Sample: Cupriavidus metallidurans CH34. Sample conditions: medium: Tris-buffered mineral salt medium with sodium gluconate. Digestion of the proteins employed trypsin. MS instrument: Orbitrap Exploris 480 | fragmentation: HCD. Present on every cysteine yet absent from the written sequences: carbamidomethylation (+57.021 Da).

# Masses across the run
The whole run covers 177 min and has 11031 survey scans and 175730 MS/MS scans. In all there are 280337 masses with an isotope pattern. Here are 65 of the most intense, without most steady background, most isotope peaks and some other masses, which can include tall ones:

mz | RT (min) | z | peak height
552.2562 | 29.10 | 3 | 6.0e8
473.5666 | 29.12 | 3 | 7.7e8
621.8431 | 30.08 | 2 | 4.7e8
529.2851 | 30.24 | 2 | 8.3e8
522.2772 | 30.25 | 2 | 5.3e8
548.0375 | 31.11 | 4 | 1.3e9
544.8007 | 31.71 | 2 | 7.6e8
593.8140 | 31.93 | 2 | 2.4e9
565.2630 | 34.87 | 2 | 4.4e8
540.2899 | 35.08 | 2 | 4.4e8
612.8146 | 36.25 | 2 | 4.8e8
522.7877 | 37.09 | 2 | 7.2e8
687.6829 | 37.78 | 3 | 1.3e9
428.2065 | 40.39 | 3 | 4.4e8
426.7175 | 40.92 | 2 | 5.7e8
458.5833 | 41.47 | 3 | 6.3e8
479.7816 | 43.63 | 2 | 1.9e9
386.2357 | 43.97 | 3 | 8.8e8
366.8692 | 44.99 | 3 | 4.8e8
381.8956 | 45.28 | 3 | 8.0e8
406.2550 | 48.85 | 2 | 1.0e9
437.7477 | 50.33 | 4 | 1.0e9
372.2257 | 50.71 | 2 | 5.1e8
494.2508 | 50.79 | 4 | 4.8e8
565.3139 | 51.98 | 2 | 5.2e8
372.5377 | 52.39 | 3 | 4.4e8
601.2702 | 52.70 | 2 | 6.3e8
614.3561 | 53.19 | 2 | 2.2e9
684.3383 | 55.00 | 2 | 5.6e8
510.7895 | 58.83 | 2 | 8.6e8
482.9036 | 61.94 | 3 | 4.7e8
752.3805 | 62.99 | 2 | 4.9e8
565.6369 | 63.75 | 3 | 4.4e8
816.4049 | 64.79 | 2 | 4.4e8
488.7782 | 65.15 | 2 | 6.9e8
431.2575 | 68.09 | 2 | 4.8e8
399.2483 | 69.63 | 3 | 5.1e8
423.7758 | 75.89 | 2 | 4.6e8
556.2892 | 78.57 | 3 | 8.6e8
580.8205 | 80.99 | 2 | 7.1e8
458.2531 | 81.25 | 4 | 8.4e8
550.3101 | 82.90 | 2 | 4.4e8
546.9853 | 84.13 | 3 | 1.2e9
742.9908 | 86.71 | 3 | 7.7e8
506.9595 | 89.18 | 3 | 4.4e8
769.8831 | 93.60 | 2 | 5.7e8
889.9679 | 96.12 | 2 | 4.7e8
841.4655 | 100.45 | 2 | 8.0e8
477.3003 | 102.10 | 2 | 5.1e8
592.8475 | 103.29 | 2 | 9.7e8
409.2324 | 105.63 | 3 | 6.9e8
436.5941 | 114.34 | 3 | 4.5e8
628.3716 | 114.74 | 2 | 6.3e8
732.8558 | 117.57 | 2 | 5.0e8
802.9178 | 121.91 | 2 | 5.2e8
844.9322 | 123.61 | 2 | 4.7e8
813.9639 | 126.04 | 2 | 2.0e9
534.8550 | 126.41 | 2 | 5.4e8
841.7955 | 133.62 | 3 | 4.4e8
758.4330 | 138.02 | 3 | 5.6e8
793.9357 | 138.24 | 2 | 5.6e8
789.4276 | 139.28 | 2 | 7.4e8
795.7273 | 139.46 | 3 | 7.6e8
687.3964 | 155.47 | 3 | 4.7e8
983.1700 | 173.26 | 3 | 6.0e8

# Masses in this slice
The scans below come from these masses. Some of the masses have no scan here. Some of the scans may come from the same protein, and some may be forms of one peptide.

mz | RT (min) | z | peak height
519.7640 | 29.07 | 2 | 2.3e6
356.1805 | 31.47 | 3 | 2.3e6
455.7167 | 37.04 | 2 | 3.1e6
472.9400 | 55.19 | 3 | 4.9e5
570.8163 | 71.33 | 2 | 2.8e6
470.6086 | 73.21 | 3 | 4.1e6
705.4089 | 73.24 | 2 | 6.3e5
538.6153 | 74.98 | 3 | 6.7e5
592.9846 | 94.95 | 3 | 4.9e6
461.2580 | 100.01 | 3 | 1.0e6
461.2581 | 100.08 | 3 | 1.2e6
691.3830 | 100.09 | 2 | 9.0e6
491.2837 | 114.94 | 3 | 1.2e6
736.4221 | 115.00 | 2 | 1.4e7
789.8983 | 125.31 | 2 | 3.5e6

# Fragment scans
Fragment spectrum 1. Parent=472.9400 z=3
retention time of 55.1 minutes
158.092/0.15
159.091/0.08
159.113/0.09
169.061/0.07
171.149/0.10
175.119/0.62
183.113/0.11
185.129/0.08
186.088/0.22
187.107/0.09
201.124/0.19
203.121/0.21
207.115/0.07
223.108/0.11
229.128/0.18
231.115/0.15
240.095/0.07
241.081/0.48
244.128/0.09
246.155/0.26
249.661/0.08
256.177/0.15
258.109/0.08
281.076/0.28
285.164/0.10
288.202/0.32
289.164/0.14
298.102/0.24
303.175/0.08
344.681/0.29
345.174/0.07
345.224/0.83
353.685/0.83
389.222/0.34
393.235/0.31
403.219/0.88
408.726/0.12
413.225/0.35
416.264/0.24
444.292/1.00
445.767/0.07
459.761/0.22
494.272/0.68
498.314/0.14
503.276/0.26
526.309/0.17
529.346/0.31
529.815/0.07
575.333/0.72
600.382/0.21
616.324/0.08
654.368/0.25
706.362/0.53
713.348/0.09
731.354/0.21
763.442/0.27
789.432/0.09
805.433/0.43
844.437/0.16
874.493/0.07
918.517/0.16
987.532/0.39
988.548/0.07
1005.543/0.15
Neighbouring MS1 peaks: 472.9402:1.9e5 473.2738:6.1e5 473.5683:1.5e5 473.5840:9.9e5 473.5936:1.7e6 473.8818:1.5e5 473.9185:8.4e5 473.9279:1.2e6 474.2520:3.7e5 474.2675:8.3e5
Proposed sequence: RQQIQYALLQR 99%
Ion assignments: 158.092 = y1-NH3; 175.119 = y1; 207.115 = b3++; 285.164 = b2; 303.175 = y2; 413.225 = b3; 416.264 = y3; 498.314 = a4; 526.309 = b4; 529.346 = y4; 600.382 = y5; 654.368 = b5; 763.442 = y6
Another precursor seems to contribute: LDKETSGLMVVAR, charge 3, m/z 473.59; its peaks: 246.155 = y2; 345.224 = y3; 444.292 = y4; 575.333 = y5; 731.354 = b7; 844.437 = b8

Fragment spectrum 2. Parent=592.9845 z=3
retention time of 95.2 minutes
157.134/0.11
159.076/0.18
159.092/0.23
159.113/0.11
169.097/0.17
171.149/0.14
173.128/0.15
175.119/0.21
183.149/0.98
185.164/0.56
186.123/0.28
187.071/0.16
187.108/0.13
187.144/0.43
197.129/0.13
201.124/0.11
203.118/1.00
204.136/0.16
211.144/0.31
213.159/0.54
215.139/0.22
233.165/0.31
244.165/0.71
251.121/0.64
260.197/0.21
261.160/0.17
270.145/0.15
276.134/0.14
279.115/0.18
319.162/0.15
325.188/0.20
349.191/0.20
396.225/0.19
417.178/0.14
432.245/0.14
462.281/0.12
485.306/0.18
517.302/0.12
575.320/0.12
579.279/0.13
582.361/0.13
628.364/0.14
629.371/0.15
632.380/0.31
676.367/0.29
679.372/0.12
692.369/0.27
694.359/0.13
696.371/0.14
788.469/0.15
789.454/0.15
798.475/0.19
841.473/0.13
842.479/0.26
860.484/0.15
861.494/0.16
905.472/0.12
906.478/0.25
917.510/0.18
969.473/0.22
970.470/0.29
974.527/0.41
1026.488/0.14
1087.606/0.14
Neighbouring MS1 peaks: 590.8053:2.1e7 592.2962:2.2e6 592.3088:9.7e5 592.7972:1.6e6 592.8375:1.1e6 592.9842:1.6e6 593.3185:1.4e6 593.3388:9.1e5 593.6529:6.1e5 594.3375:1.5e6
Proposed sequence: VSTIETTQEGVFAGLPK 90%
Ion assignments: 159.113 = a2; 169.097 = b2-H2O; 187.108 = b2; 244.165 = y2; 270.145 = b3-H2O; 485.306 = y5; 632.380 = y6; 788.469 = y8; 917.510 = y9

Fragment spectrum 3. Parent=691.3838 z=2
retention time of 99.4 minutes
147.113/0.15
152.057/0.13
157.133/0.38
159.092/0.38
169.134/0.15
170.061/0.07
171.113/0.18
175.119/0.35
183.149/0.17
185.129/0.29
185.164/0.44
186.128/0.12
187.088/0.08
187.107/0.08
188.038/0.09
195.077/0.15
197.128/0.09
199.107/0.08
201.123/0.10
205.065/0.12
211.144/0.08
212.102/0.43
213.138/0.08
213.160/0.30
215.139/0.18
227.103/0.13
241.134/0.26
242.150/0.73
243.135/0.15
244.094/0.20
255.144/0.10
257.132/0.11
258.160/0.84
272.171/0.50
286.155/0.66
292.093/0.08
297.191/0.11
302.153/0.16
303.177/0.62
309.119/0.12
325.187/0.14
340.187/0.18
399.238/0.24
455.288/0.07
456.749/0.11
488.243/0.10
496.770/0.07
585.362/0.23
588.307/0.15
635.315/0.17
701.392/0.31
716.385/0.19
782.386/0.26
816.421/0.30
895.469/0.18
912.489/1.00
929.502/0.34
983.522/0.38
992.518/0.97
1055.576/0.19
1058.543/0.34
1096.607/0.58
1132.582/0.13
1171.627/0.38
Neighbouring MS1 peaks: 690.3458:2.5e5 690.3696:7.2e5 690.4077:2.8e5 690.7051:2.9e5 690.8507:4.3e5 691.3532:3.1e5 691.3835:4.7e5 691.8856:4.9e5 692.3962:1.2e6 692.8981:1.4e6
Proposed sequence: WVLAPVQGLDQR 99%
Ion assignments: 159.092 = W immonium; 175.119 = y1; 258.160 = a2; 286.155 = b2; 303.177 = y2; 325.187 = int(PVQ); 399.238 = b3; 456.749 = y8++; 588.307 = y5; 895.469 = y8-NH3; 912.489 = y8; 983.522 = y9; 1096.607 = y10

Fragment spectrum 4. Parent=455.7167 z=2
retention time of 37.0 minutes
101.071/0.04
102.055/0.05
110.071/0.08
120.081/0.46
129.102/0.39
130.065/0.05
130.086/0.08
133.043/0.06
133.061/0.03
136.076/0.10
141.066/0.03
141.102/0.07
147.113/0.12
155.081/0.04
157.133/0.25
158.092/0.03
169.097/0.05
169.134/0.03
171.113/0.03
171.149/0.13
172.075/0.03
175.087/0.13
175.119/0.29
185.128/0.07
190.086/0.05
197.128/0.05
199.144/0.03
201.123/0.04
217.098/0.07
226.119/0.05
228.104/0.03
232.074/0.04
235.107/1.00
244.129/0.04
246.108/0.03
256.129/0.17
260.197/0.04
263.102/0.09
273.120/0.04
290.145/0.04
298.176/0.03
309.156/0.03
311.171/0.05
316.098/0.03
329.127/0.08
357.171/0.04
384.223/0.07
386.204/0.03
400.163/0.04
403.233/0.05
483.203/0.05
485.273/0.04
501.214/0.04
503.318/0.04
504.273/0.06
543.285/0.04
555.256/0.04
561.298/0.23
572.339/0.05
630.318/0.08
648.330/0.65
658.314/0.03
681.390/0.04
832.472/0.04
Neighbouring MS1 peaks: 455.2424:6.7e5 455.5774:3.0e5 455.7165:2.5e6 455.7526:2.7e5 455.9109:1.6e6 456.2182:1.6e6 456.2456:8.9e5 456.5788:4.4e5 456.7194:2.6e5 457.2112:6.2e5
Proposed sequence: DFSGTLDR 99%
Ion assignments: 120.081 = F immonium; 158.092 = y1-NH3; 175.119 = y1; 235.107 = a2; 244.129 = y4-NH3++; 246.108 = int(SGT); 263.102 = b2; 273.120 = y2-NH3; 290.145 = y2; 386.204 = y3-NH3; 403.233 = y3; 504.273 = y4; 543.285 = y5-H2O; 561.298 = y5; 630.318 = y6-H2O; 648.330 = y6

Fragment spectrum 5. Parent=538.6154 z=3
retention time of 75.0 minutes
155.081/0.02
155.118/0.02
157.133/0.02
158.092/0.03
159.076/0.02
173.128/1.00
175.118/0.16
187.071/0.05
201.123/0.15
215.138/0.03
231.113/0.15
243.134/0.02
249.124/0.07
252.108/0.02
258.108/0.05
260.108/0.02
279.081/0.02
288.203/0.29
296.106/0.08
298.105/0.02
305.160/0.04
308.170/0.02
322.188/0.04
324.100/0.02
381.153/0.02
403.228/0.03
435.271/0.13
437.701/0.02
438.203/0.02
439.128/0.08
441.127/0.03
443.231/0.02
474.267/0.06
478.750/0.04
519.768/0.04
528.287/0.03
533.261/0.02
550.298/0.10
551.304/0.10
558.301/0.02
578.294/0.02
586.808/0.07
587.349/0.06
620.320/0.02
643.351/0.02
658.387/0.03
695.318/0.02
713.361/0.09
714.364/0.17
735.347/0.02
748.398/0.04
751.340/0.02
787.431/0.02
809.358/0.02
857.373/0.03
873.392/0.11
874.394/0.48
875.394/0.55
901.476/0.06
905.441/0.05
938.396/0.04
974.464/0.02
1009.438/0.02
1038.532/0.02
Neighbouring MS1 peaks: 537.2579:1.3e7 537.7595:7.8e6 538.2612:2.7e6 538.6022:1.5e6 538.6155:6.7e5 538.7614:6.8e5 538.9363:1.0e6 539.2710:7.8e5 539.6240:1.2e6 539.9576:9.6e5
Proposed sequence: ADAAIGPLGLDKEMGR 90%
Ion assignments: 158.092 = y1-NH3; 159.076 = a2; 175.118 = y1; 187.071 = b2; 258.108 = b3; 558.301 = y10++; 578.294 = b7-H2O; 586.808 = y11++; 620.320 = y5; 643.351 = y12++; 735.347 = y6; 748.398 = b9-H2O; 905.441 = y8
Another precursor seems to contribute: EFEGIHNEALADLR, charge 3, m/z 538.60; its peaks: 288.203 = y2; 403.228 = y3; 474.267 = y4; 587.349 = y5; 658.387 = y6; 787.431 = y7; 901.476 = y8; 1038.532 = y9

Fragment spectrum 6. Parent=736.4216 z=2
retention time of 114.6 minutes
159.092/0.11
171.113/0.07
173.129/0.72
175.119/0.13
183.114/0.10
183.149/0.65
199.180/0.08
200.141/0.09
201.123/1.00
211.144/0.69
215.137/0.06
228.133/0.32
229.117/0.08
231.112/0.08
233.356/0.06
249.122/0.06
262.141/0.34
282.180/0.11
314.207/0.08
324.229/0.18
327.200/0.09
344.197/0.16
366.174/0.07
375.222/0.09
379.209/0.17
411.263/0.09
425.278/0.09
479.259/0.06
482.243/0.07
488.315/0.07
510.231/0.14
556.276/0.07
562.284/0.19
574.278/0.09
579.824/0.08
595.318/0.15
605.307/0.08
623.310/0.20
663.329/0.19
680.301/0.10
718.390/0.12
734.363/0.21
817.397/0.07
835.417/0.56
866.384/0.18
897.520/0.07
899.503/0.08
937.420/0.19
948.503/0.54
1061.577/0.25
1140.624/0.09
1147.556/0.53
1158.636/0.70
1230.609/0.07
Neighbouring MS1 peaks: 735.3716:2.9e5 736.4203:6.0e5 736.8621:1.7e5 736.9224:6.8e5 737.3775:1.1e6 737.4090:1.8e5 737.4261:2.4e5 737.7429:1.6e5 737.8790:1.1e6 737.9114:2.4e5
Proposed sequence: SLLPLLTATGSGVKD 99%
Ion assignments: 173.129 = a2; 183.114 = b2-H2O; 183.149 = int(LP-CO); 201.123 = b2; 211.144 = int(LP); 215.137 = int(LT); 262.141 = y2; 314.207 = b3; 324.229 = int(LLP); 411.263 = b4; 425.278 = int(PLLT); 562.284 = y6; 579.824 = y12++; 663.329 = y7; 734.363 = y8; 817.397 = y9-H2O; 835.417 = y9; 948.503 = y10; 1061.577 = y11; 1140.624 = y12-H2O; 1158.636 = y12

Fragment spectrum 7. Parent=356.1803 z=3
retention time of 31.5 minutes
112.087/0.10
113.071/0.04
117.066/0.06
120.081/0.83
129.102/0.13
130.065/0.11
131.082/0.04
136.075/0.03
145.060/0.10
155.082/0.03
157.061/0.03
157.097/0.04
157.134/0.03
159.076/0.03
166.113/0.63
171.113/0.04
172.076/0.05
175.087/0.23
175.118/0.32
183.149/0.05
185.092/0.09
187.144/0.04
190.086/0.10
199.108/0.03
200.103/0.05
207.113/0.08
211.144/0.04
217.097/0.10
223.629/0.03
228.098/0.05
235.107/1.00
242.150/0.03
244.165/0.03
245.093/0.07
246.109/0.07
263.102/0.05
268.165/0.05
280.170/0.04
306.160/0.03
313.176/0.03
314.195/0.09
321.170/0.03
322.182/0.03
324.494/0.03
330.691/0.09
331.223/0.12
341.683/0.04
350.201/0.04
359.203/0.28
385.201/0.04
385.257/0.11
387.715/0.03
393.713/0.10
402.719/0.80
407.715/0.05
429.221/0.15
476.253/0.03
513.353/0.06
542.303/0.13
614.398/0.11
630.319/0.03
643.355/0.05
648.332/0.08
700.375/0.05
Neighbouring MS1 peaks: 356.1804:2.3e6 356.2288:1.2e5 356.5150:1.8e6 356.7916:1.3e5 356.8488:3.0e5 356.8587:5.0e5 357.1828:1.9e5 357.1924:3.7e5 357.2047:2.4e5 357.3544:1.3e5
Proposed sequence: DFSGTLDRR 99%
Ion assignments: 112.087 = R-NH3 immonium; 117.066 = int(SG-CO); 120.081 = F immonium; 131.082 = int(GT-CO); 145.060 = int(SG); 159.076 = int(GT); 166.113 = y2++; 175.118 = y1; 223.629 = y3++; 228.098 = int(SGT-H2O); 235.107 = a2; 245.093 = b2-H2O; 246.109 = int(SGT); 263.102 = b2; 280.170 = y4++; 314.195 = y2-NH3; 322.182 = y5-NH3++; 330.691 = y5++; 331.223 = y2; 350.201 = y6-H2O++; 359.203 = y6++; 393.713 = y7-H2O++; 402.719 = y7++; 429.221 = y3-NH3; 476.253 = y8++; 542.303 = y4-NH3; 643.355 = y5-NH3; 700.375 = y6-NH3

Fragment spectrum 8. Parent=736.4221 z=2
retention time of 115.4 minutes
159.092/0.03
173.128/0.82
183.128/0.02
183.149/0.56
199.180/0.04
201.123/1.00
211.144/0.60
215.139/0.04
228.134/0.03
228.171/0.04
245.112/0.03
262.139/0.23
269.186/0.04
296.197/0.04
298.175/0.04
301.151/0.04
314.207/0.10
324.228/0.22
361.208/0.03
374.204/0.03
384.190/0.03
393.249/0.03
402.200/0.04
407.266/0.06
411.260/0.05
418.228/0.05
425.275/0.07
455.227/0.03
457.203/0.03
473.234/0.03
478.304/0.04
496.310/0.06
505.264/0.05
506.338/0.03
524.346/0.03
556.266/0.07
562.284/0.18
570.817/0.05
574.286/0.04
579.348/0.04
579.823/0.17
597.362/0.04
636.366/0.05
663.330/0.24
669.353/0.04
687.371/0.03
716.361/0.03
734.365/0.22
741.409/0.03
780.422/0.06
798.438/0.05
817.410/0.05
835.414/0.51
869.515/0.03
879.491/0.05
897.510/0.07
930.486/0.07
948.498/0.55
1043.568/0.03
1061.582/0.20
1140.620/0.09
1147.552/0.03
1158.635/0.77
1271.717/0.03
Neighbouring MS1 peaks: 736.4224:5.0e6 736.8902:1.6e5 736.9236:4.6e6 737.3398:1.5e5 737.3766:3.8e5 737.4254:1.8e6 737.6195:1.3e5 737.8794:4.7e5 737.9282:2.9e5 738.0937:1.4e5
Same precursor as scan 6. Shared peaks include scan 6's y6, y7, y8, y9, y10, y11, y12 and y12++.
Proposed sequence: SLLPLLTATGSGVKD 99%
Ion assignments: 173.128 = a2; 183.149 = int(LP-CO); 201.123 = b2; 211.144 = int(LP); 215.139 = int(LT); 228.171 = int(VK); 245.112 = y2-NH3; 262.139 = y2; 296.197 = b3-H2O; 301.151 = int(GSGV); 314.207 = b3; 324.228 = int(LLP); 361.208 = y3; 393.249 = b4-H2O; 411.260 = b4; 418.228 = y4; 425.275 = int(PLLT); 496.310 = int(PLLTA); 505.264 = y5; 506.338 = b5-H2O; 524.346 = b5; 562.284 = y6; 570.817 = y12-H2O++; 579.823 = y12++; 597.362 = int(PLLTAT); 636.366 = y13++; 663.330 = y7; 716.361 = y8-H2O; 734.365 = y8; 817.410 = y9-H2O; 835.414 = y9; 930.486 = y10-H2O; 948.498 = y10; 1043.568 = y11-H2O; 1061.582 = y11; 1140.620 = y12-H2O; 1158.635 = y12; 1271.717 = y13

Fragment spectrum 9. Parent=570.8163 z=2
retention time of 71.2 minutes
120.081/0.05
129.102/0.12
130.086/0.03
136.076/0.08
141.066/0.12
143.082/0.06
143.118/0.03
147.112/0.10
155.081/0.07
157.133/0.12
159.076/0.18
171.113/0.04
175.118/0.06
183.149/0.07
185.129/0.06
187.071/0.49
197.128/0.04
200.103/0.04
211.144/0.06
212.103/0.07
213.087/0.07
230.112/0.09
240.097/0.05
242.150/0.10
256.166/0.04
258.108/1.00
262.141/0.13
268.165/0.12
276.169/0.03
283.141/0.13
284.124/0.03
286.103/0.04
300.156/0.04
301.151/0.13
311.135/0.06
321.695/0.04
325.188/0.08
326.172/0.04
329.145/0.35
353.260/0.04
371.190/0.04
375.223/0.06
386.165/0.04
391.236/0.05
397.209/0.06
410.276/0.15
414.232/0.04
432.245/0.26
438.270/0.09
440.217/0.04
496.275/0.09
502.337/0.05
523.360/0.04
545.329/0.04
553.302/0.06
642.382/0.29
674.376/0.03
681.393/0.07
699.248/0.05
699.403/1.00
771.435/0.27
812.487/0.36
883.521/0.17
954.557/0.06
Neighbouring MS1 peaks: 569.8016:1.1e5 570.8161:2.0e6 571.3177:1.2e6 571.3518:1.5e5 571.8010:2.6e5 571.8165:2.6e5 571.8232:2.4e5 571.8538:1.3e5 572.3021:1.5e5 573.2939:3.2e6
Against scan 5, this peptide measures about 473.21 Da lighter. The peaks in common include that scan's b2 and b3. Moved by the same mass, divided by the ion's charge: scan 5's y5 to 147.112 (y1 here), y6 to 262.141 (y2 here), y8 to 432.245 (y4 here), y10++ to 321.695 (y6++ here).
Proposed sequence: ADAAIGPLGLDK 99%
Ion assignments: 129.102 = y1-H2O; 130.086 = y1-NH3; 143.082 = int(AA); 143.118 = int(IG-CO); 147.112 = y1; 155.081 = int(GP); 157.133 = int(AI-CO); 159.076 = a2; 171.113 = int(IG); 183.149 = int(PL-CO); 185.129 = int(AI); 187.071 = b2; 211.144 = int(PL); 230.112 = a3; 240.097 = b3-H2O; 242.150 = int(AIG); 256.166 = int(AAI); 258.108 = b3; 262.141 = y2; 268.165 = int(IGP); 301.151 = a4; 311.135 = b4-H2O; 321.695 = y6++; 325.188 = int(GPLG); 329.145 = b4; 371.190 = int(DAAI); 375.223 = y3; 414.232 = y4-H2O; 432.245 = y4; 496.275 = int(PLGLD); 545.329 = y5; 642.382 = y6; 681.393 = y7-H2O; 699.403 = y7; 812.487 = y8; 883.521 = y9; 954.557 = y10

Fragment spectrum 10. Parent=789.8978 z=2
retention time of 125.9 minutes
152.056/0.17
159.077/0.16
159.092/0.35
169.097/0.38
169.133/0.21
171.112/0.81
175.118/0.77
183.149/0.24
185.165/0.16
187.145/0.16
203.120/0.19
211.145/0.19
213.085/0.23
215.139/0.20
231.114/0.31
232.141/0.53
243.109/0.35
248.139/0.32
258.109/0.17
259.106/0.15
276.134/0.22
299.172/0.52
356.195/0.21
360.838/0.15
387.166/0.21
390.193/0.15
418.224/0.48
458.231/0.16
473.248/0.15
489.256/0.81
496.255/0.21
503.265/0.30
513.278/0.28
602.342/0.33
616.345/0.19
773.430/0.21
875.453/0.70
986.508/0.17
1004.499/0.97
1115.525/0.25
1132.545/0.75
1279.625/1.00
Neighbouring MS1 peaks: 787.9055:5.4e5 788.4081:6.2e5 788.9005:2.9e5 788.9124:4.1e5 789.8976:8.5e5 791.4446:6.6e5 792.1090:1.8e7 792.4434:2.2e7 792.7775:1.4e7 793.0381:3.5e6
Proposed sequence: GIQFQESWLAWGR via the M+1 peak 99%
Ion assignments: 159.092 = W immonium; 171.112 = b2; 175.118 = y1; 232.141 = y2; 248.139 = int(QF-CO); 258.109 = int(QE); 276.134 = int(QF); 299.172 = b3; 418.224 = y3; 489.256 = y4; 602.342 = y5; 875.453 = y7; 1004.499 = y8; 1115.525 = y9-NH3; 1132.545 = y9; 1279.625 = y10

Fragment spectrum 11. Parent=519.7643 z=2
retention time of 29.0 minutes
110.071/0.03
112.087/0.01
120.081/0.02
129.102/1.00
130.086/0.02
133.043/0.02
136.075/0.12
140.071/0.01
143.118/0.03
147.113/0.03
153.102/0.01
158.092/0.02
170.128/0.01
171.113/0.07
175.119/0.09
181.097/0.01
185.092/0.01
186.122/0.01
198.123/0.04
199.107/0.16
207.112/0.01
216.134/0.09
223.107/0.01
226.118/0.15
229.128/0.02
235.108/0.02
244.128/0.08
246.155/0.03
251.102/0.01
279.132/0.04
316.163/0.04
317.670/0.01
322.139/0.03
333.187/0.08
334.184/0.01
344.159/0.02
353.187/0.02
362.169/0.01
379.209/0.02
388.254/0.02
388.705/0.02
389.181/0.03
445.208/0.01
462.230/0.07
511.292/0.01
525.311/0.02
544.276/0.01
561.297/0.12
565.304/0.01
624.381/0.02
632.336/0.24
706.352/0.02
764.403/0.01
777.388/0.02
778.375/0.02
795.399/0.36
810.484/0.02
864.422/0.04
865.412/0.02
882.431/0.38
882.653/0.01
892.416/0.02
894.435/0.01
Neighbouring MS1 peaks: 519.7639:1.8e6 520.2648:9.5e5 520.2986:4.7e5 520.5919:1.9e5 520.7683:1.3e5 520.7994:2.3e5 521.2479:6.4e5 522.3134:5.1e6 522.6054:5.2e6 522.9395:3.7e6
Proposed sequence: KDFSGTLDR 45%
Ion assignments: 112.087 = R-NH3 immonium; 120.081 = F immonium; 158.092 = y1-NH3; 175.119 = y1; 216.134 = a2; 226.118 = b2-H2O; 244.128 = b2; 544.276 = y5-NH3; 561.297 = y5; 777.388 = y7-H2O; 778.375 = y7-NH3; 795.399 = y7; 892.416 = y8-H2O

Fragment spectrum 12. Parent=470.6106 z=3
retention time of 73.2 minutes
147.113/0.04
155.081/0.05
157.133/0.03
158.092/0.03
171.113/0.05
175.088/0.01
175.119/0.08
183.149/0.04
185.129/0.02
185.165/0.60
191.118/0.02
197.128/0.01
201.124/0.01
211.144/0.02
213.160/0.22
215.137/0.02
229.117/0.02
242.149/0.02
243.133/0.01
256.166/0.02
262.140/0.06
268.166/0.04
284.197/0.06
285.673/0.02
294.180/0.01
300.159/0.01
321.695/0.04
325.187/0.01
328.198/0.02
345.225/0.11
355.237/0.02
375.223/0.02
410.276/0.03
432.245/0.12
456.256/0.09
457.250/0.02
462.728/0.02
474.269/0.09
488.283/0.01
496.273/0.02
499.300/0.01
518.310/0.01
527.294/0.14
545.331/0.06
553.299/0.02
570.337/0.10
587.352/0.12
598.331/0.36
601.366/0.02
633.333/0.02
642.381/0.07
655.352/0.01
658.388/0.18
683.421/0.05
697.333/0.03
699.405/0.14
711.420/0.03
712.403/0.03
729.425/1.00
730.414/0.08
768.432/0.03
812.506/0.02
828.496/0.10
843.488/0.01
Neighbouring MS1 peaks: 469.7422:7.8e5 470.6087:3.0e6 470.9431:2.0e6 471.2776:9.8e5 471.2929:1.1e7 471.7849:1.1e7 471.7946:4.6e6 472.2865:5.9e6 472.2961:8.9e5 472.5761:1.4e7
Relative to scan 9, the neutral mass is about 269.19 Da heavier. Shared peaks include scan 9's y1, y2, y3, y4, y5, y6, y6++ and y7. Shifted by that mass: scan 9's b2 to 456.256 (b4 here), b3 to 527.294 (b5 here), b4 to 598.331 (b6 here).
Proposed sequence: LRADAAIGPLGLDK 99%
Ion assignments: 147.113 = y1; 242.149 = int(AIG); 256.166 = int(AAI); 262.140 = y2; 268.166 = int(IGP); 321.695 = y6++; 325.187 = int(GPLG); 375.223 = y3; 432.245 = y4; 456.256 = b4; 496.273 = int(PLGLD); 499.300 = a5; 527.294 = b5; 545.331 = y5; 570.337 = a6; 598.331 = b6; 642.381 = y6; 683.421 = a7; 699.405 = y7; 711.420 = b7; 768.432 = b8
Another precursor seems to contribute: LVAALEGLR, charge 2, m/z 471.29; its peaks: 175.119 = y1; 213.160 = b2; 284.197 = b3; 345.225 = y3; 474.269 = y4; 587.352 = y5; 658.388 = y6; 729.425 = y7; 828.496 = y8

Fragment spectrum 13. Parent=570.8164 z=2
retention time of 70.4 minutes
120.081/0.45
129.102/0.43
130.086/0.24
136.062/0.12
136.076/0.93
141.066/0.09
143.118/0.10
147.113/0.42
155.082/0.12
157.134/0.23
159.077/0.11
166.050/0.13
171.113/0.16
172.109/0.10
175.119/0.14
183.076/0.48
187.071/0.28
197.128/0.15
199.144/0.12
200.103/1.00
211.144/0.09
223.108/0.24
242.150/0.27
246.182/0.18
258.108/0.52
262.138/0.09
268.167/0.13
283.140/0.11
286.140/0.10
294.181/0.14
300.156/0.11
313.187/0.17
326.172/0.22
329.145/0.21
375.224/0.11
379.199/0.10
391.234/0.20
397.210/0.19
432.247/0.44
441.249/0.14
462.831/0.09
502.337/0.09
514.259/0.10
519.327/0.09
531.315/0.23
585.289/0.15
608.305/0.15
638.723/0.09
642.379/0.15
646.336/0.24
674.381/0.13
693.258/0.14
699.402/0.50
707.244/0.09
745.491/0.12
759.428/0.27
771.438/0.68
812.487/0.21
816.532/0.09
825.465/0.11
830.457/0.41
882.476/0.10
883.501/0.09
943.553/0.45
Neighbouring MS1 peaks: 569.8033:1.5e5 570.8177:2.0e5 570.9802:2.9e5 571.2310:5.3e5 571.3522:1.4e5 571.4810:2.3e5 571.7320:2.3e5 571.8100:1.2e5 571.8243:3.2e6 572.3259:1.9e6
Same precursor as scan 9. The peaks in common include scan 9's b4, y1, y2, y3, y4, y6, y7 and y8.
Proposed sequence: ADAAIGPLGLDK 99%
Ion assignments: 129.102 = y1-H2O; 130.086 = y1-NH3; 147.113 = y1; 159.077 = a2; 187.071 = b2; 242.150 = int(AIG); 258.108 = b3; 262.138 = y2; 268.167 = int(IGP); 286.140 = int(GLD); 313.187 = int(AAIG); 329.145 = b4; 375.224 = y3; 432.247 = y4; 642.379 = y6; 699.402 = y7; 812.487 = y8

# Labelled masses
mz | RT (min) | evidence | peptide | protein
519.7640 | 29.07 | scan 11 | KDFSGTLDR (only a guess) | Transcriptional regulator, PadR-like family (Q1LH31), if the peptide is right
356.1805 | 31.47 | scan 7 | DFSGTLDRR | Transcriptional regulator, PadR-like family (Q1LH31)
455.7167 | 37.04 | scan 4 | DFSGTLDR | Transcriptional regulator, PadR-like family (Q1LH31)
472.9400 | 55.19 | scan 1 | RQQIQYALLQR | Transcriptional regulator, PadR-like family (Q1LH31)
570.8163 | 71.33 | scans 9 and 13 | ADAAIGPLGLDK | Transcriptional regulator, PadR-like family (Q1LH31)
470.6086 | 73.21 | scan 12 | LRADAAIGPLGLDK | Transcriptional regulator, PadR-like family (Q1LH31)
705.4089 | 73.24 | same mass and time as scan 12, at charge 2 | LRADAAIGPLGLDK | Transcriptional regulator, PadR-like family (Q1LH31)
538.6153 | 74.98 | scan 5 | ADAAIGPLGLDKEMGR | Transcriptional regulator, PadR-like family (Q1LH31)
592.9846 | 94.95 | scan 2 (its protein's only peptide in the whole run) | VSTIETTQEGVFAGLPK | trpG (rests on one peptide)
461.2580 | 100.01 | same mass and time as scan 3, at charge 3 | WVLAPVQGLDQR | Transcriptional regulator, PadR-like family (Q1LH31)
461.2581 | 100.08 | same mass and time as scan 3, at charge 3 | WVLAPVQGLDQR | Transcriptional regulator, PadR-like family (Q1LH31)
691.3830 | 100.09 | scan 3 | WVLAPVQGLDQR | Transcriptional regulator, PadR-like family (Q1LH31)
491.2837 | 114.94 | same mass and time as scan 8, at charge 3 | SLLPLLTATGSGVKD | Transcriptional regulator, PadR-like family (Q1LH31)
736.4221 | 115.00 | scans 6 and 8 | SLLPLLTATGSGVKD | Transcriptional regulator, PadR-like family (Q1LH31)
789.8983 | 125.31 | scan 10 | GIQFQESWLAWGR via the M+1 peak | Transcriptional regulator, PadR-like family (Q1LH31)

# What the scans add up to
- Scans 1, 3, 4, 5, 6, 7, 8, 9, 10, 12 and 13: 9 peptides of Transcriptional regulator, PadR-like family (Rmet_3673, Q1LH31). These scans cover residues 89-100, 107-124 and 143-189 of its 189 residues. Scan 11 may belong here too.